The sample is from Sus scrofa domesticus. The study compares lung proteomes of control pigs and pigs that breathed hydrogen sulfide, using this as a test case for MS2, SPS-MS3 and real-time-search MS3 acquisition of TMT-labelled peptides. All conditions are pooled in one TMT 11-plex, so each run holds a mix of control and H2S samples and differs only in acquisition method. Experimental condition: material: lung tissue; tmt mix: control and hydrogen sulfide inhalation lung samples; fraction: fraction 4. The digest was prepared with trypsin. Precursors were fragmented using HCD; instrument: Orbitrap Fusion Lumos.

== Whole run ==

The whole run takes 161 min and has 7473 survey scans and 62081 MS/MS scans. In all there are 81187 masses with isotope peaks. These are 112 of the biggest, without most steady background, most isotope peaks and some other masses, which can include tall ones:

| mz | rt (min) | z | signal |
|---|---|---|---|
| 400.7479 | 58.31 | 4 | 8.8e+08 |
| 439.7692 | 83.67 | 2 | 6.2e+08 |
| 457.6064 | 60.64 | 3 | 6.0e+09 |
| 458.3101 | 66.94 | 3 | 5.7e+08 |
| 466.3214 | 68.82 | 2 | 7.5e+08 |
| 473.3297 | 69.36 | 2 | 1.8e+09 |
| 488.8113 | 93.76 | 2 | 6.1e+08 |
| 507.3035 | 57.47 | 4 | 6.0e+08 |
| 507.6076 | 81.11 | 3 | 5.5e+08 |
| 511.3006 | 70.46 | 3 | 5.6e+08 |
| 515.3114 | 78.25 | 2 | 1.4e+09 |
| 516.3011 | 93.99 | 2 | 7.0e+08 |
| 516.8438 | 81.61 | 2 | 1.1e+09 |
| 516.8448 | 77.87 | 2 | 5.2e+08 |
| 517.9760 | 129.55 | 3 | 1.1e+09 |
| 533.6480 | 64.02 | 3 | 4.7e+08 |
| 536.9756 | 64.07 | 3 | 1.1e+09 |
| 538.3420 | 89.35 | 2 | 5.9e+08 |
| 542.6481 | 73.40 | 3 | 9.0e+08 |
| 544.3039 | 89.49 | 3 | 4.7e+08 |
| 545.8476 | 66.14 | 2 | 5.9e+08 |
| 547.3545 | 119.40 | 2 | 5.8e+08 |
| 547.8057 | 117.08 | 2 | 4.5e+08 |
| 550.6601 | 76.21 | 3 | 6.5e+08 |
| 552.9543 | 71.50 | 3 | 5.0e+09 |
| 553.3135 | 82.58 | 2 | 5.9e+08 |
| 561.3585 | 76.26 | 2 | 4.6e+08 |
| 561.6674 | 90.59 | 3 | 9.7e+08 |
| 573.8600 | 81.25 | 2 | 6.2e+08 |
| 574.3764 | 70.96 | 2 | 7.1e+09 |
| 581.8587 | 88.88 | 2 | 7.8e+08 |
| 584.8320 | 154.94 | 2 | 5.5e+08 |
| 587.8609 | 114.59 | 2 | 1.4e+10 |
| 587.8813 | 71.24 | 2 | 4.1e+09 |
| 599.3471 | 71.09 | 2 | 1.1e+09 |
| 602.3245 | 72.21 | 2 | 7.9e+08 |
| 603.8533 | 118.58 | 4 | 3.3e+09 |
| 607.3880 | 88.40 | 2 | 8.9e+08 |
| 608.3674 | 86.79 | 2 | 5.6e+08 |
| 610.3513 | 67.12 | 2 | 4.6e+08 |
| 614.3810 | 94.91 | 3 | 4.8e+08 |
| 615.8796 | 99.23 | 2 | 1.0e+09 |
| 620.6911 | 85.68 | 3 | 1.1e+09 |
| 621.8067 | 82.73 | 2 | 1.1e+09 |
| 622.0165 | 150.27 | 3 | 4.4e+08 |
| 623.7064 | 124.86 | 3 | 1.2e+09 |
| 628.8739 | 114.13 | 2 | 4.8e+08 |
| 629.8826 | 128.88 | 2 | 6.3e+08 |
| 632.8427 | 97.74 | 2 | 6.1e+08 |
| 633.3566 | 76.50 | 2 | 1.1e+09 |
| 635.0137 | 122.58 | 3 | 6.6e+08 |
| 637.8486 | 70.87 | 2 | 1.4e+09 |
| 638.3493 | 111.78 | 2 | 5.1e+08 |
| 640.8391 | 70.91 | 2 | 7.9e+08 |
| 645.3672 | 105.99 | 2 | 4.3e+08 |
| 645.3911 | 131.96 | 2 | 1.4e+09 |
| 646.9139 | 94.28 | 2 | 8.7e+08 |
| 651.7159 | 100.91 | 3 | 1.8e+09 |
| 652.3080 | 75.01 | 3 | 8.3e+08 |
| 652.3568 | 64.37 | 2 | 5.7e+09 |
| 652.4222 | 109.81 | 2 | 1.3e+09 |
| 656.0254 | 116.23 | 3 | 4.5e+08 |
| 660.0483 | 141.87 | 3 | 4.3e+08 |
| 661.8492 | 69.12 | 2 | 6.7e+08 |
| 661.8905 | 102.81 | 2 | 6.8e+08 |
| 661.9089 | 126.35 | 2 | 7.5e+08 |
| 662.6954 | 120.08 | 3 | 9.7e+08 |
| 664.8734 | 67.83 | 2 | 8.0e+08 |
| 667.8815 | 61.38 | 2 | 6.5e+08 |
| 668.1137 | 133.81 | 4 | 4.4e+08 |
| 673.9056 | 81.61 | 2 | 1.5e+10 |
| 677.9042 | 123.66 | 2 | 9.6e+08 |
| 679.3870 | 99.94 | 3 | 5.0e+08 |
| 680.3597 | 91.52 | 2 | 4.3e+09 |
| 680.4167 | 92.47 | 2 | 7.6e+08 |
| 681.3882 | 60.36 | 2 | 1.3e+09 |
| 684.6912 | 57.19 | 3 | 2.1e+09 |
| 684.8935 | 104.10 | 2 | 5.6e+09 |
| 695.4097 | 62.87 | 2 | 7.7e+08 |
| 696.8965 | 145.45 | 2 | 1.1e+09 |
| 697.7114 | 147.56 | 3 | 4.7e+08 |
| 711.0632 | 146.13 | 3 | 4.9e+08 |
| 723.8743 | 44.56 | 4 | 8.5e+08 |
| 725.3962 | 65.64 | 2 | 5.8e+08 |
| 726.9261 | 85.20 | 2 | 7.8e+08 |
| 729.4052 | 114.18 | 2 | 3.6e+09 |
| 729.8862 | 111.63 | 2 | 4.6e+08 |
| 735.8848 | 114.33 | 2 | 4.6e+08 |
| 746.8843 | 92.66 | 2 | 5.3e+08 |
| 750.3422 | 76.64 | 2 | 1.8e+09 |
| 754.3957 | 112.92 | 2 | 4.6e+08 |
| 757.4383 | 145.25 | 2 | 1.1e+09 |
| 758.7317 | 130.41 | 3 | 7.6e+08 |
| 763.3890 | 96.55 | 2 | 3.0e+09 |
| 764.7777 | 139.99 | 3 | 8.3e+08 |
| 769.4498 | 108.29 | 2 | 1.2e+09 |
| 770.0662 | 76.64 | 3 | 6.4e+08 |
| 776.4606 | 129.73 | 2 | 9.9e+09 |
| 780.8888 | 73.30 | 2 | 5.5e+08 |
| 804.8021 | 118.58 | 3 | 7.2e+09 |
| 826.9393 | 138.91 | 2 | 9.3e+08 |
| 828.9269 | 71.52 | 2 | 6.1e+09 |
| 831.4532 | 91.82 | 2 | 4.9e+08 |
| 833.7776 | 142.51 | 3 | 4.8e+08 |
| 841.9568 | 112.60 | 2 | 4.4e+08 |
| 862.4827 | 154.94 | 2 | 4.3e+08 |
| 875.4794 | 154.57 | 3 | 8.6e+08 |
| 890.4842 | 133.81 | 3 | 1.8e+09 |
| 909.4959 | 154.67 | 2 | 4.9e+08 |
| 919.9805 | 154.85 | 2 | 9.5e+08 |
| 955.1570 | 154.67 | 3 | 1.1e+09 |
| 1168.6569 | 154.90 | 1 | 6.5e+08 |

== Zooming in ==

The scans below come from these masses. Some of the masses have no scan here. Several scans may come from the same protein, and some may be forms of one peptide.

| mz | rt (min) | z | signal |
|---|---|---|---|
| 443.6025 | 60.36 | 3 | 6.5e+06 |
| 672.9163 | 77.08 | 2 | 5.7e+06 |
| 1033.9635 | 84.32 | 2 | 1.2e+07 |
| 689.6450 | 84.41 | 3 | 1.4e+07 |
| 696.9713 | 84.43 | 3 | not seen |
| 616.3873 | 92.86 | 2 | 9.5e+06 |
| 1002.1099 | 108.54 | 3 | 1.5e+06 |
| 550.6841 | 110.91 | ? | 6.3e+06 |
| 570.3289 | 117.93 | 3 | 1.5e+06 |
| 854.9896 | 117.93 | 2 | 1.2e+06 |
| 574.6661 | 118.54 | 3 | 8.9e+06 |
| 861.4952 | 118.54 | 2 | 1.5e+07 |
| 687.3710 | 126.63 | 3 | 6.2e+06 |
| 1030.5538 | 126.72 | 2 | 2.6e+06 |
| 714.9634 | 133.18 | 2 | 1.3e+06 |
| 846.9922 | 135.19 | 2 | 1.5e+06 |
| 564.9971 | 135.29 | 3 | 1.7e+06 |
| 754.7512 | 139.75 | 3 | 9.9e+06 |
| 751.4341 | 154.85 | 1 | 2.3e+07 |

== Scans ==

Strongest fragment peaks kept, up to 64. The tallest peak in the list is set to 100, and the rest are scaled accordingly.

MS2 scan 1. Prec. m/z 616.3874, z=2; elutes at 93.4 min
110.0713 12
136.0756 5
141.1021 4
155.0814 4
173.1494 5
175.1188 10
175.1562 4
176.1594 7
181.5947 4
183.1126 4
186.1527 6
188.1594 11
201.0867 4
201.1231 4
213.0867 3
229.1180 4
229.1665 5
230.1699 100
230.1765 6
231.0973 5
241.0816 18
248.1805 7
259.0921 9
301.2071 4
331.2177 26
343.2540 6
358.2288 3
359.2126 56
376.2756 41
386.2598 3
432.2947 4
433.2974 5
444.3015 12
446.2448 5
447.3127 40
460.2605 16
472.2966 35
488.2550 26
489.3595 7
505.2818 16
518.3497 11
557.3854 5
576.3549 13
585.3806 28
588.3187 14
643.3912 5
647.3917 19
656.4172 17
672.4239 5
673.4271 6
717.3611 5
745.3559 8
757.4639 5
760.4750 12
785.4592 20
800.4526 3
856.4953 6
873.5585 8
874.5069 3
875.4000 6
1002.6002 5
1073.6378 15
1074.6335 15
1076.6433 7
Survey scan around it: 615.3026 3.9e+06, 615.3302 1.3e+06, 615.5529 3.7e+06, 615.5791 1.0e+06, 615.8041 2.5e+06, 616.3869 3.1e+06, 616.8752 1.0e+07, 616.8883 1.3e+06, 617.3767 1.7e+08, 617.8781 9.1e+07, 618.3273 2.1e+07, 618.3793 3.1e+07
Annotated peaks: int(AE) = 201.0867, whole tag = 230.1699, a1 = 331.2177, b1 = 359.2126, y1 = 376.2756, a2 = 444.3015, y2 = 447.3127, b2 = 472.2966, a3 = 557.3854, y3 = 576.3549, b3 = 585.3806, y4 = 647.3917, b4 = 656.4172, a5 = 757.4639, y5 = 760.4750, b5 = 785.4592, b6 = 856.4953, y6 = 873.5585
Suggested sequence: (tmt)-ELIAEAK(tmt)
Assignment confidence: uncertain
Runners-up: (tmt)-ELLAEAK(tmt) (outside chance); (tmt)-EILAEAK(tmt) (outside chance)

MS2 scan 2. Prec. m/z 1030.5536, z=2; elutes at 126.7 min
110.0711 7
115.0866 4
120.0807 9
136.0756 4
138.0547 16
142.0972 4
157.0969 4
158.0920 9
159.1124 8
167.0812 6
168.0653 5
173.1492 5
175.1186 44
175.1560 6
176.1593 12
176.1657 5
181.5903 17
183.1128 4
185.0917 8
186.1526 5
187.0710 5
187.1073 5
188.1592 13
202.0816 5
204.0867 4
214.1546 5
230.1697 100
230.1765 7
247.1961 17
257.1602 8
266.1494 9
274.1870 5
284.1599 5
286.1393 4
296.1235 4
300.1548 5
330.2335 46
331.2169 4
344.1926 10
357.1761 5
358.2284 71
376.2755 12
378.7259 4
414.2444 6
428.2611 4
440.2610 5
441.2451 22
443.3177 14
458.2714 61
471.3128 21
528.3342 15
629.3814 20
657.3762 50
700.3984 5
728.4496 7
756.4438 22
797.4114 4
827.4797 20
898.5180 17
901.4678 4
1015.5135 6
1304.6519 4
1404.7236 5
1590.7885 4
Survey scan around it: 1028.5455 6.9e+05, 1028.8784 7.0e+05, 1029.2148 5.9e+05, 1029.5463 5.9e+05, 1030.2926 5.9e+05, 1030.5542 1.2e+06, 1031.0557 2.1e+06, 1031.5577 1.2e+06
Annotated peaks: F immonium = 120.0807, int(PS-CO) = 157.0969, y1-NH3 = 158.0920, int(SV-CO) = 159.1124, int(PS-H2O) = 167.0812, y1 = 175.1186, int(PS) = 185.0917, int(GE) = 187.0710, int(SV) = 187.1073, int(SN) = 202.0816, whole tag = 230.1697, y2-NH3 = 257.1602, int(PSV-H2O) = 266.1494, y2 = 274.1870, int(PSV) = 284.1599, int(GEV) = 286.1393, int(LGE) = 300.1548, a1 = 330.2335, y3-NH3 = 344.1926, int(NIE) = 357.1761, b1 = 358.2284, y4-H2O = 440.2610, y4-NH3 = 441.2451, a2 = 443.3177, y4 = 458.2714, b2 = 471.3128, b3 = 528.3342, a4 = 629.3814, b4 = 657.3762, y6 = 700.3984, a5 = 728.4496, b5 = 756.4438, y7-NH3 = 797.4114, b6 = 827.4797, b7 = 898.5180, y8 = 901.4678, y10 = 1015.5135, y13 = 1304.6519
Suggested sequence: (tmt)-QLGEVAAFGGSNIEPSVR
Assignment confidence: secure

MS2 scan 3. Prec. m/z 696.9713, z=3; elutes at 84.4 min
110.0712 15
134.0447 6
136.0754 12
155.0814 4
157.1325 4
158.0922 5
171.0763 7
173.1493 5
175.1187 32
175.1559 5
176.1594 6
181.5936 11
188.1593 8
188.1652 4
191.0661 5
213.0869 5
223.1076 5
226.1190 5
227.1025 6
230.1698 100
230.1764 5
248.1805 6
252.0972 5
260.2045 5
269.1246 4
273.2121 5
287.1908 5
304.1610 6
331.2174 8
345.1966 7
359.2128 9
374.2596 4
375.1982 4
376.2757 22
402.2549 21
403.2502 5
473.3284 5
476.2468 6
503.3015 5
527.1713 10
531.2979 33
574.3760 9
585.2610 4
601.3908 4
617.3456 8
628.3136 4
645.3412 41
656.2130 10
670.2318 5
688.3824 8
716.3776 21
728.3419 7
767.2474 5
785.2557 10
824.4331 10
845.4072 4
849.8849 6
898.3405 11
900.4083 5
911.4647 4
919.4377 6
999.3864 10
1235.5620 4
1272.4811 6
Annotated peaks: y1 = 134.0447, y2 = 191.0661, whole tag = 230.1698, b1 = 331.2174, a2 = 374.2596, b2 = 402.2549, a3 = 503.3015, b3 = 531.2979, a4 = 617.3456, b4-NH3 = 628.3136, b4 = 645.3412, y6 = 656.2130, a5 = 688.3824, b5 = 716.3776, y7-H2O = 767.2474, y7 = 785.2557, y8 = 898.3405, y9 = 999.3864, y12 = 1272.4811
Suggested sequence: (tmt)-TAENATSGETLEENEAGD and a sodium ion in place of a proton (+21.982 Da), position not fixed by the fragments
Assignment confidence: probable

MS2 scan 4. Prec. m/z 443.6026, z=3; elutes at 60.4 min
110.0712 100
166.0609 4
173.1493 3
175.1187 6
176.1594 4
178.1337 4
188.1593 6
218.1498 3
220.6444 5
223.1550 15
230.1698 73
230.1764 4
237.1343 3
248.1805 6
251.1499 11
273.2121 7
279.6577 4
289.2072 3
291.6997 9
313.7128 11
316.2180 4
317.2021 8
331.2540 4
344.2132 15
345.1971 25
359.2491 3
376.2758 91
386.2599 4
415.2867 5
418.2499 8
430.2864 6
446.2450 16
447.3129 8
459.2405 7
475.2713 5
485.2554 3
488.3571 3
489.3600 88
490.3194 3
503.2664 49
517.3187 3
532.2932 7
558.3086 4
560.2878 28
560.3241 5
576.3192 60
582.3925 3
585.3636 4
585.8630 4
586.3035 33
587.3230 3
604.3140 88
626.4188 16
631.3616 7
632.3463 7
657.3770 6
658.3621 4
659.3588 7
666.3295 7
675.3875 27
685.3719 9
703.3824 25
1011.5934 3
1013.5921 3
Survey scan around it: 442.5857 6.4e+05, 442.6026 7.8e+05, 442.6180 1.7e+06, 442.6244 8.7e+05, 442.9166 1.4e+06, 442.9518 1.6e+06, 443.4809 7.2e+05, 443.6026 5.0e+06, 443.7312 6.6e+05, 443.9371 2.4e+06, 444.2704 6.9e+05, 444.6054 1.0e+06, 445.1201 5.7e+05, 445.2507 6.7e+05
Annotated peaks: H immonium = 110.0712, int(HL-CO) = 223.1550, whole tag = 230.1698, int(VH) = 237.1343, int(HL) = 251.1499, y3(2+) = 313.7128, a1 = 317.2021, b1 = 345.1971, y1-NH3 = 359.2491, y1 = 376.2758, a2 = 418.2499, b2 = 446.2450, a3 = 475.2713, b3-H2O = 485.2554, y2 = 489.3600, b3 = 503.2664, a4 = 576.3192, b4-H2O = 586.3035, b4 = 604.3140, y3 = 626.4188, a5 = 675.3875, b5-H2O = 685.3719, b5 = 703.3824
Suggested sequence: (tmt)-DTGTVHLK(tmt)
Assignment confidence: secure

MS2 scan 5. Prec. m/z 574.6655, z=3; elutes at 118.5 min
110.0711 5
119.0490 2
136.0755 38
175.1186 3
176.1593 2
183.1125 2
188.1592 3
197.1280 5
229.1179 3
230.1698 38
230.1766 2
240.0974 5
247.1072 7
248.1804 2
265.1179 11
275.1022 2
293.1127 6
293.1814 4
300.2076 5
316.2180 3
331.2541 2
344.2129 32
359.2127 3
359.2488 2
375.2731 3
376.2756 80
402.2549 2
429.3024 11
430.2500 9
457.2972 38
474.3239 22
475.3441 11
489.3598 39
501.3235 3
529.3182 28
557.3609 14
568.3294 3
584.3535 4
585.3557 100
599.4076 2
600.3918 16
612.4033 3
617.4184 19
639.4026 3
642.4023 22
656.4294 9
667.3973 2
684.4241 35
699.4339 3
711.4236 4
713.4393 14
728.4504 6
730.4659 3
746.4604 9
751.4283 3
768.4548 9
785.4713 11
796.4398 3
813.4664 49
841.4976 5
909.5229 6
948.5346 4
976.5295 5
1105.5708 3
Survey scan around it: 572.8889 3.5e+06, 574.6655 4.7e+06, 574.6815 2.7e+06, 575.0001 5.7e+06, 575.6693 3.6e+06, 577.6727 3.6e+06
Annotated peaks: Y immonium = 136.0755, int(VE) = 229.1179, whole tag = 230.1698, int(EY-CO) = 265.1179, int(EY-H2O) = 275.1022, int(EY) = 293.1127, a1 = 316.2180, b1 = 344.2129, y1-NH3 = 359.2488, y1 = 376.2756, a2 = 429.3024, b2 = 457.2972, y2 = 489.3598, a3 = 557.3609, b3-NH3 = 568.3294, b3 = 585.3557, y3-H2O = 599.4076, y3-NH3 = 600.3918, y3 = 617.4184, a4 = 656.4294, b4-NH3 = 667.3973, b4 = 684.4241, y4-H2O = 728.4504, y4 = 746.4604, a5 = 785.4713, b5-NH3 = 796.4398, b5 = 813.4664, y5 = 909.5229, a6 = 948.5346, b6 = 976.5295, b7 = 1105.5708
Suggested sequence: (tmt)-NLQVEYEQLK(tmt)
Assignment confidence: secure

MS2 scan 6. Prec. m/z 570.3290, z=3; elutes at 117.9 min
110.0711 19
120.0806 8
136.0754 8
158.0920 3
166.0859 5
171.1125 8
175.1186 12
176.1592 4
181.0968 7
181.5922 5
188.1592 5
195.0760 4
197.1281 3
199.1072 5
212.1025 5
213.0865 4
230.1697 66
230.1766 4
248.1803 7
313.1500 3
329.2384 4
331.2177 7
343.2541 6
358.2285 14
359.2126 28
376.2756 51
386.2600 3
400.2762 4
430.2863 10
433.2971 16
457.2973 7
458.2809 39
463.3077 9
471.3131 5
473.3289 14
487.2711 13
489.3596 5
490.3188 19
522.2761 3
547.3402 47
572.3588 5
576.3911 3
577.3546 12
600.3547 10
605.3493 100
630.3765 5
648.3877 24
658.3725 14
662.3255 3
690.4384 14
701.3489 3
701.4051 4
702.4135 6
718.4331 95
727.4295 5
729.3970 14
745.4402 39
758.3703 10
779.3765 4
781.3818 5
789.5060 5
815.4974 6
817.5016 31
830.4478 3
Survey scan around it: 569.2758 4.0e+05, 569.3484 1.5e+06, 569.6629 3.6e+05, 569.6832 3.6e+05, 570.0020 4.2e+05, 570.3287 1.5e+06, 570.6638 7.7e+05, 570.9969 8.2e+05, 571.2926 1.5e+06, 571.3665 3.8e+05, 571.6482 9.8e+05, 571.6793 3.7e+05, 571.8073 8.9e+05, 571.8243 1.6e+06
Annotated peaks: F immonium = 120.0806, int(PT-CO) = 171.1125, int(PT-H2O) = 181.0968, int(PT) = 199.1072, whole tag = 230.1697, int(PTGG) = 313.1500, a1 = 331.2177, b1 = 359.2126, y1 = 376.2756, a2 = 430.2863, y2 = 433.2971, b2 = 458.2809, y8-H2O(2+) = 487.2711, y3 = 490.3188, y4 = 547.3402, a3 = 577.3546, b3 = 605.3493, y5-H2O = 630.3765, y5 = 648.3877, a4 = 690.4384, b4 = 718.4331, y6-H2O = 727.4295, y6 = 745.4402, a5 = 789.5060, b5 = 817.5016
Suggested sequence: (tmt)-EVFLVM(ox)PTGGGK(tmt)
Assignment confidence: secure

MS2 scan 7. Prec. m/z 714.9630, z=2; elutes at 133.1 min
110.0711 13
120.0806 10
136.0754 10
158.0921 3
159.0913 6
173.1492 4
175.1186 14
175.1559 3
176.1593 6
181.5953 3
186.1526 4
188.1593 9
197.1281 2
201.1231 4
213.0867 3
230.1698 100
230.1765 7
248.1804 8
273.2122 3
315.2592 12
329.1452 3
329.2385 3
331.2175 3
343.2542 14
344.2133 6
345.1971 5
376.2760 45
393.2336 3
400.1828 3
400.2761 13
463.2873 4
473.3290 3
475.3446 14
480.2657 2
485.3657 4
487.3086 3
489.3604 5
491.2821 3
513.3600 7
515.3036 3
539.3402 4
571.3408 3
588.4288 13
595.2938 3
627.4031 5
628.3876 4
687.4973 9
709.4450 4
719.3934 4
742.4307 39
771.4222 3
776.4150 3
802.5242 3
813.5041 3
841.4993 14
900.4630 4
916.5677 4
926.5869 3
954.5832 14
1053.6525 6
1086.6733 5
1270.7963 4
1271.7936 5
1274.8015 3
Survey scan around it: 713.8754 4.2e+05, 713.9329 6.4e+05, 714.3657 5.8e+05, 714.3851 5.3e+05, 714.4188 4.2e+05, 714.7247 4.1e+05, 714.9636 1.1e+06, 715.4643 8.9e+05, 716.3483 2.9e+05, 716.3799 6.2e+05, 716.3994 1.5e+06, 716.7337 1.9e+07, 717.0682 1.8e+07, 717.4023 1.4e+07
Annotated peaks: whole tag = 230.1698, a1 = 315.2592, int(NDV) = 329.1452, b1 = 343.2542, y1 = 376.2760, int(GLND) = 400.1828, b2 = 400.2761, y2 = 475.3446, a3 = 485.3657, b3 = 513.3600, y3 = 588.4288, b4 = 627.4031, y4 = 687.4973, b5 = 742.4307, y5 = 802.5242, a6 = 813.5041, b6 = 841.4993, y6 = 916.5677, a7 = 926.5869, b7 = 954.5832, b8 = 1053.6525, y8 = 1086.6733
Suggested sequence: (tmt)-LGLNDVLVK(tmt)
Assignment confidence: secure

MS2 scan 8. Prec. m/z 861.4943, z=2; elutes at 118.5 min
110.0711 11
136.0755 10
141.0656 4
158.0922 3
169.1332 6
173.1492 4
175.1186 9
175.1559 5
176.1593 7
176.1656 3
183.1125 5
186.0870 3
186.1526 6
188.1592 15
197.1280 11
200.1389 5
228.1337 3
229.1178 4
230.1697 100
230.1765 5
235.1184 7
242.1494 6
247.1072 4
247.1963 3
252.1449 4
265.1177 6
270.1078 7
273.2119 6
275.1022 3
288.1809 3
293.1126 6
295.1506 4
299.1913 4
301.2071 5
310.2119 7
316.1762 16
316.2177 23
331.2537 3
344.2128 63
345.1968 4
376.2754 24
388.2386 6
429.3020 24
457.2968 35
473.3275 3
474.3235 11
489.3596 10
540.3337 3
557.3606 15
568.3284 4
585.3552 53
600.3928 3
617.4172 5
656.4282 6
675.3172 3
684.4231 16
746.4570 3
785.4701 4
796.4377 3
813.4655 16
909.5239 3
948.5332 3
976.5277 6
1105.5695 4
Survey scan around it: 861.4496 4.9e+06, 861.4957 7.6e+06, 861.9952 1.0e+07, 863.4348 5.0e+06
Same neutral mass as scan 5, in a different charge state and at about the same time. Shared peaks include scan 5's b5, b6, b7, y1, y2, y3, y4 and y5.
Annotated peaks: Y immonium = 136.0755, int(QV-CO) = 200.1389, int(QV) = 228.1337, int(VE) = 229.1178, whole tag = 230.1697, int(LQ) = 242.1494, int(EY-CO) = 265.1177, int(EY-H2O) = 275.1022, int(EY) = 293.1126, a1 = 316.2177, b1 = 344.2128, y1 = 376.2754, a2 = 429.3020, b2 = 457.2968, y2 = 489.3596, a3 = 557.3606, b3-NH3 = 568.3284, b3 = 585.3552, y3-NH3 = 600.3928, y3 = 617.4172, a4 = 656.4282, b4 = 684.4231, y4 = 746.4570, a5 = 785.4701, b5-NH3 = 796.4377, b5 = 813.4655, y5 = 909.5239, a6 = 948.5332, b6 = 976.5277, b7 = 1105.5695
Suggested sequence: (tmt)-NLQVEYEQLK(tmt)
Assignment confidence: secure

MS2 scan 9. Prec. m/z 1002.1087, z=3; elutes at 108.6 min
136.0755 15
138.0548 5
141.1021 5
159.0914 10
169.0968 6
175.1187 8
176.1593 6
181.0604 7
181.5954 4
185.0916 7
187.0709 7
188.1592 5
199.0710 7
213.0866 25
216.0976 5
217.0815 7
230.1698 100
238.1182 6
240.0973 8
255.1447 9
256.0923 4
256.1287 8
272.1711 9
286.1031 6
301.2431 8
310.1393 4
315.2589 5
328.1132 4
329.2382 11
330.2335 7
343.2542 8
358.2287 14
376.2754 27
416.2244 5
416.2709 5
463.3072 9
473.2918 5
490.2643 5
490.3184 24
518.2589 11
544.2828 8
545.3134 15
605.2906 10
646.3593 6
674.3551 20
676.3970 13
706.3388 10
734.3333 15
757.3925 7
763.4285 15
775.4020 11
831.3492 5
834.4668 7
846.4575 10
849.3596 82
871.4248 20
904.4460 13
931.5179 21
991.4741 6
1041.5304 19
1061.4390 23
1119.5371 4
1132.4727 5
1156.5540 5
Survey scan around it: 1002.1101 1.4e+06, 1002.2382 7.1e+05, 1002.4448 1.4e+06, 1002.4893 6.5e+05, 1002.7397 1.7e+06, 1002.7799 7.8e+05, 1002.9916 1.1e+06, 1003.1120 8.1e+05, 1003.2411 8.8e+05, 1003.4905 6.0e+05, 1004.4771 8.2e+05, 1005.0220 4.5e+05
Annotated peaks: Y immonium = 136.0755, int(PA-CO) = 141.1021, W immonium = 159.0914, int(PA) = 169.0968, int(SP) = 185.0916, int(DA) = 187.0709, int(SE-H2O) = 199.0710, int(DP) = 213.0866, int(SE) = 217.0815, whole tag = 230.1698, int(SPA-H2O) = 238.1182, int(SPA) = 256.1287, int(DPD) = 328.1132, a1 = 330.2335, b1 = 358.2287, y1 = 376.2754, y2-NH3 = 473.2918, a2 = 490.2643, y2 = 490.3184, b2 = 518.2589, b3 = 605.2906, y3 = 676.3970, a4 = 706.3388, b4 = 734.3333, y4 = 763.4285, b5-H2O = 831.3492, y5 = 834.4668, b5 = 849.3596, y6 = 931.5179, b7 = 1061.4390, b8 = 1132.4727
Suggested sequence: (tmt)-QC(cam)SEDPDAGESSEYDSSPASWNK(tmt)
Assignment confidence: secure

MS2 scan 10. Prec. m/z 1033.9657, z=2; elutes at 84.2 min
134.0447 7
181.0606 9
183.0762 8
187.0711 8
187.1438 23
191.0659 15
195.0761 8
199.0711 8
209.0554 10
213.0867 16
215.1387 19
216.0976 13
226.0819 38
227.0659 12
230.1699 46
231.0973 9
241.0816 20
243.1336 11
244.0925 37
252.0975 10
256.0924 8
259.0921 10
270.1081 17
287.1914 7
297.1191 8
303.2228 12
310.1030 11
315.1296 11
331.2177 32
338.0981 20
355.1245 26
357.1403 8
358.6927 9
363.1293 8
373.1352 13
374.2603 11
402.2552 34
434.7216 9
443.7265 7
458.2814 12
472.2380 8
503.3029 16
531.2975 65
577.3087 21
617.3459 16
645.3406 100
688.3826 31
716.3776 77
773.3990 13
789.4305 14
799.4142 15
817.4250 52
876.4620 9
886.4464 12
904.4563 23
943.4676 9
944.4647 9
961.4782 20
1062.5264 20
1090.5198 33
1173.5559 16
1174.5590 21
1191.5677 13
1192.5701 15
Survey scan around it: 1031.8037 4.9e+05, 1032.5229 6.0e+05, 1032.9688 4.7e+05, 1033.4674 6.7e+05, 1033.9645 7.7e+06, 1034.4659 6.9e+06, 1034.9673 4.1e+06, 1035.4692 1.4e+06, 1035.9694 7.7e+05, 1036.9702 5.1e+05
Compared with scan 3, this peptide measures about 21.98 Da lighter. The peaks in common include that scan's b1, b2, b3, b4, b5, y1 and y2.
Annotated peaks: y1 = 134.0447, int(GE) = 187.0711, int(TL-CO) = 187.1438, y2 = 191.0659, int(ET-H2O) = 213.0867, int(TL) = 215.1387, whole tag = 230.1699, int(ET) = 231.0973, int(EE-H2O) = 241.0816, int(LE) = 243.1336, y3-H2O = 244.0925, int(EE) = 259.0921, int(AEN-H2O) = 297.1191, a1 = 303.2228, int(AEN) = 315.1296, b1 = 331.2177, y4-H2O = 373.1352, a2 = 374.2603, b2 = 402.2552, a3 = 503.3029, b3 = 531.2975, a4 = 617.3459, b4 = 645.3406, a5 = 688.3826, b5 = 716.3776, a6 = 789.4305, b6-H2O = 799.4142, b6 = 817.4250, a7 = 876.4620, b7-H2O = 886.4464, b7 = 904.4563, b8-H2O = 943.4676, b8-H2O iso1 = 944.4647, b8 = 961.4782, a9 = 1062.5264, b9 = 1090.5198, b10-H2O = 1173.5559, b10-H2O iso1 = 1174.5590, b10 = 1191.5677, b10 iso1 = 1192.5701
Suggested sequence: (tmt)-TAENATSGETLEENEAGD
Assignment confidence: secure

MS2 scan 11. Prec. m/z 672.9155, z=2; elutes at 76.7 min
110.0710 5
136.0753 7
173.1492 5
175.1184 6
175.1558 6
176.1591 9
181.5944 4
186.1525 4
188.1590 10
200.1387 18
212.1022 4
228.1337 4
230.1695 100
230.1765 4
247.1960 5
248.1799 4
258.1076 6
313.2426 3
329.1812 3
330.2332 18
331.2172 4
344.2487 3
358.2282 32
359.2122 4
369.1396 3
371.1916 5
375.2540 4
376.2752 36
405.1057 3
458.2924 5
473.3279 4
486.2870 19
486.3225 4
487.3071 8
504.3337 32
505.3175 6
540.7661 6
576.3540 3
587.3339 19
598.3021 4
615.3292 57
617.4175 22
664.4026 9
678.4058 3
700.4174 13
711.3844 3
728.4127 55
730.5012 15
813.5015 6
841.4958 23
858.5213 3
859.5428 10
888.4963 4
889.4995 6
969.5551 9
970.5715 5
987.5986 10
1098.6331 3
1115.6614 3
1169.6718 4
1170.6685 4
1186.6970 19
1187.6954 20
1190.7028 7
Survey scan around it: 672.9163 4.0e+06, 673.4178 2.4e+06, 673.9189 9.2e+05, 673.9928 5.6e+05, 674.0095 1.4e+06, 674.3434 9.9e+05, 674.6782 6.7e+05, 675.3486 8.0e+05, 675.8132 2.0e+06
Annotated peaks: whole tag = 230.1695, int(QE) = 258.1076, a1 = 330.2332, b1 = 358.2282, int(QEL) = 371.1916, y1 = 376.2752, a2 = 458.2924, b2 = 486.2870, y2-H2O = 486.3225, y2-NH3 = 487.3071, y2 = 504.3337, a3 = 587.3339, b3-NH3 = 598.3021, b3 = 615.3292, y3 = 617.4175, parent-NH3(2+) = 664.4026, a4 = 700.4174, b4-NH3 = 711.3844, b4 = 728.4127, y4 = 730.5012, a5 = 813.5015, b5 = 841.4958, y5 = 859.5428, b6 = 969.5551, y6-NH3 = 970.5715, y6 = 987.5986
Suggested sequence: (tmt)-QQELIQK(tmt)
Assignment confidence: secure

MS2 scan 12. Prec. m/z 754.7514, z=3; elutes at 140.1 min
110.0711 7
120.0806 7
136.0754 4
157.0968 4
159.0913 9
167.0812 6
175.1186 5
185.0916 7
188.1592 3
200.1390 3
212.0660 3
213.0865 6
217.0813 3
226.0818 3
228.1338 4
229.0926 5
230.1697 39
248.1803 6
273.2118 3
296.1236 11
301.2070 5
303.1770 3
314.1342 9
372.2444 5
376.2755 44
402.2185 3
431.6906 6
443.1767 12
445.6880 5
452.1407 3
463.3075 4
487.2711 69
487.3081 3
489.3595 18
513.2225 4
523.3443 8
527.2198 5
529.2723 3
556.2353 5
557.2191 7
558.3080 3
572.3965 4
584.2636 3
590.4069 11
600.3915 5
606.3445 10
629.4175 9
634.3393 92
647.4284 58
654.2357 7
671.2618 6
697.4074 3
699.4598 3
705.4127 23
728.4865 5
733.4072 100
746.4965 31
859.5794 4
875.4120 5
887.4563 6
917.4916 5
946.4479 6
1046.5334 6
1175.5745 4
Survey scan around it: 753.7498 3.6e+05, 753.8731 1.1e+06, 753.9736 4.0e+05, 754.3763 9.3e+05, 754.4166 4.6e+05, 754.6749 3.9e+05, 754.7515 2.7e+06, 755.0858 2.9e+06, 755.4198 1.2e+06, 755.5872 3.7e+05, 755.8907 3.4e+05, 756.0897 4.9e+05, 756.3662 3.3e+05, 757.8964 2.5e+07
Annotated peaks: F immonium = 120.0806, int(VG) = 157.0968, int(PS-H2O) = 167.0812, int(PS) = 185.0916, int(NL-CO) = 200.1390, int(SE) = 217.0813, int(NL) = 228.1338, int(NN) = 229.0926, whole tag = 230.1697, a1 = 273.2118, int(PSE-H2O) = 296.1236, b1 = 301.2070, int(PSE) = 314.1342, b2 = 372.2444, y1 = 376.2755, int(PSEE) = 443.1767, b3 = 487.2711, y2 = 489.3595, int(PSEEN) = 557.2191, y3-H2O = 572.3965, y3 = 590.4069, a4 = 606.3445, y4-H2O = 629.4175, b4 = 634.3393, y4 = 647.4284, int(PSEENN) = 671.2618, a5 = 705.4127, y5-H2O = 728.4865, b5 = 733.4072, y5 = 746.4965, y6 = 859.5794, b7 = 917.4916, b8 = 1046.5334, b9 = 1175.5745
Suggested sequence: (tmt)-AADFVPSEENNLVGTLK(tmt)
Assignment confidence: secure

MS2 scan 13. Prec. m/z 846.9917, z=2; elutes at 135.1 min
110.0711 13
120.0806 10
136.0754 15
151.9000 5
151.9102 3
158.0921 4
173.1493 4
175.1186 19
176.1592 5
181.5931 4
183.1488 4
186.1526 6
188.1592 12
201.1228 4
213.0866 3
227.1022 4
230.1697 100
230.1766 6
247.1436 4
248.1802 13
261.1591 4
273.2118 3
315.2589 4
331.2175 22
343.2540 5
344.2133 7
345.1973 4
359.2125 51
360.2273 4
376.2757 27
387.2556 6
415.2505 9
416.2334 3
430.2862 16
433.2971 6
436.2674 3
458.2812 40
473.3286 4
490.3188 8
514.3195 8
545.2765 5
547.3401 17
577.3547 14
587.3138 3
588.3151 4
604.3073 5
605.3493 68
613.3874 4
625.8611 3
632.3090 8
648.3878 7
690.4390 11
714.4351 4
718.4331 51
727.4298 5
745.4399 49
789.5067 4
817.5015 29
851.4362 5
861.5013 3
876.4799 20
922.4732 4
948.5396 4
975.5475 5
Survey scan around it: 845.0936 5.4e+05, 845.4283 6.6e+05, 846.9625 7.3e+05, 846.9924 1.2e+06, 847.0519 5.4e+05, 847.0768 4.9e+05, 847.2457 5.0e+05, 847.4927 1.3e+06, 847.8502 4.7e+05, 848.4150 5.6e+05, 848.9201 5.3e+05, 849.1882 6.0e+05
Relative to scan 6, this peptide measures about 16.00 Da lighter. Recurring here: that scan's b4, b5, y1, y2, y3, y4, y5 and y6.
Annotated peaks: F immonium = 120.0806, whole tag = 230.1697, int(VF) = 247.1436, int(FL) = 261.1591, a1 = 331.2175, b1 = 359.2125, int(VFL) = 360.2273, y1 = 376.2757, a2 = 430.2862, y2 = 433.2971, b2 = 458.2812, y3 = 490.3188, y4 = 547.3401, a3 = 577.3547, b3 = 605.3493, y5 = 648.3878, a4 = 690.4390, b4 = 718.4331, y6-H2O = 727.4298, y6 = 745.4399, a5 = 789.5067, b5 = 817.5015, y7 = 876.4799, b6 = 948.5396, y8 = 975.5475
Suggested sequence: (tmt)-EVFLVMPTGGGK(tmt)
Assignment confidence: secure

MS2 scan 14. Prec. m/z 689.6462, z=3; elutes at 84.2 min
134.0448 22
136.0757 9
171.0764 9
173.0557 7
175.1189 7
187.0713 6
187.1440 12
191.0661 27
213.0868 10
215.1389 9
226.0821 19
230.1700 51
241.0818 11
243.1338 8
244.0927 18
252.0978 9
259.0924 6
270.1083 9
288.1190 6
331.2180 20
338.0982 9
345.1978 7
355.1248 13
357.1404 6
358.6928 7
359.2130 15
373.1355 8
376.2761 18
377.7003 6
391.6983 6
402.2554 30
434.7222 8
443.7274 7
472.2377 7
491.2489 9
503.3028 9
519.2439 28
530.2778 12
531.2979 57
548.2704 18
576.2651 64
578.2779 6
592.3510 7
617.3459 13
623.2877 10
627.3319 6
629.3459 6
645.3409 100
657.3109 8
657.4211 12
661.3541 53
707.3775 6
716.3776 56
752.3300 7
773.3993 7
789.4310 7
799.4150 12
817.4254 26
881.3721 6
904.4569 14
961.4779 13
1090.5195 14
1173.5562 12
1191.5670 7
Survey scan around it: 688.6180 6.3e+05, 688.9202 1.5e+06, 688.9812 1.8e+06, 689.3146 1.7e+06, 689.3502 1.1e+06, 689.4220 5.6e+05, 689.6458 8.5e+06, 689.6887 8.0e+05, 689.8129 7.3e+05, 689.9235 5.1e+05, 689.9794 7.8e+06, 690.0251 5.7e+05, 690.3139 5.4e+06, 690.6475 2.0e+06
Same neutral mass as scan 10, at another charge and at about the same time. Recurring here: that scan's b5, b6, b7, b8, b9, b10, y1 and y2.
Annotated peaks: y1 = 134.0448, y2-H2O = 173.0557, int(GE) = 187.0713, int(TL-CO) = 187.1440, y2 = 191.0661, int(TL) = 215.1389, whole tag = 230.1700, int(EE-H2O) = 241.0818, int(LE) = 243.1338, y3-H2O = 244.0927, int(EE) = 259.0924, int(GET-H2O) = 270.1083, int(GET) = 288.1190, b1 = 331.2180, y4-H2O = 373.1355, b2 = 402.2554, a3 = 503.3028, b3 = 531.2979, a4 = 617.3459, b4-H2O = 627.3319, b4 = 645.3409, b5 = 716.3776, a6 = 789.4310, b6-H2O = 799.4150, b6 = 817.4254, b7 = 904.4569, b8 = 961.4779, b9 = 1090.5195, b10-H2O = 1173.5562, b10 = 1191.5670
Suggested sequence: (tmt)-TAENATSGETLEENEAGD
Assignment confidence: secure
Probable second peptide in the scan: (tmt)-DYDEEEQGYDSEK(tmt), charge 3, m/z 688.98; its peaks: y1 = 376.2761, y3 = 592.3510, b3 = 623.2877, y4 = 707.3775, b4 = 752.3300, b5 = 881.3721

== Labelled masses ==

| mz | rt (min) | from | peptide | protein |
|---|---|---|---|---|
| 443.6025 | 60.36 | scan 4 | (tmt)-DTGTVHLK(tmt) | TSR1 |
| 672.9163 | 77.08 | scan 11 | (tmt)-QQELIQK(tmt) | RECQL |
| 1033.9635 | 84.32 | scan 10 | (tmt)-TAENATSGETLEENEAGD | PA2G4 |
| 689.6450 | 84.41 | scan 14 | (tmt)-TAENATSGETLEENEAGD | PA2G4 |
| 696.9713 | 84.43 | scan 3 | (tmt)-TAENATSGETLEENEAGD, carrying a sodium ion in place of a proton (+21.982 Da) at an undetermined site | PA2G4 |
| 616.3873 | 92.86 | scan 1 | (tmt)-ELIAEAK(tmt) (I or L uncertain) | Utrophin (A0A4X1VQ13) |
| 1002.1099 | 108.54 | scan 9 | (tmt)-QC(cam)SEDPDAGESSEYDSSPASWNK(tmt) | RECQL |
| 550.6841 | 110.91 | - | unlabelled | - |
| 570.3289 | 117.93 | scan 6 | (tmt)-EVFLVM(ox)PTGGGK(tmt) | RECQL |
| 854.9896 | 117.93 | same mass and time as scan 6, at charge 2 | (tmt)-EVFLVM(ox)PTGGGK(tmt) | RECQL |
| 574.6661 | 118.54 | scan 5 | (tmt)-NLQVEYEQLK(tmt) | Utrophin (A0A4X1VQ13) |
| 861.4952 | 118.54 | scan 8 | (tmt)-NLQVEYEQLK(tmt) | Utrophin (A0A4X1VQ13) |
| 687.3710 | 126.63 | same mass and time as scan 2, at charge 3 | (tmt)-QLGEVAAFGGSNIEPSVR | Utrophin (A0A4X1VQ13) |
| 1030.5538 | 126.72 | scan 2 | (tmt)-QLGEVAAFGGSNIEPSVR | Utrophin (A0A4X1VQ13) |
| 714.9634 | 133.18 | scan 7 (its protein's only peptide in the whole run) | (tmt)-LGLNDVLVK(tmt) | STON2 (rests on one peptide) |
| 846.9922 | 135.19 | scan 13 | (tmt)-EVFLVMPTGGGK(tmt) | RECQL |
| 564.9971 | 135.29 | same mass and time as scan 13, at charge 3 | (tmt)-EVFLVMPTGGGK(tmt) | RECQL |
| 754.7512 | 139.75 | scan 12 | (tmt)-AADFVPSEENNLVGTLK(tmt) | TSR1 |
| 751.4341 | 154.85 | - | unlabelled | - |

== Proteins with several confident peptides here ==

- Scans 1, 2, 5 and 8: 3 peptides of Utrophin (A0A4X1VQ13). These scans cover residues 3004-3021, 3276-3285 and 3313-3319 of its 3451 residues.
- Scans 4 and 12: 2 peptides of Pre-rRNA-processing protein TSR1 homolog (TSR1, A0A287B893). These scans cover residues 107-114 and 257-273 of its 804 residues.
- Scans 6, 9, 11 and 13: 3 peptides of ATP-dependent DNA helicase (RECQL, A0A4X1VF29). These scans cover residues 32-38, 48-70 and 108-119 of its 649 residues.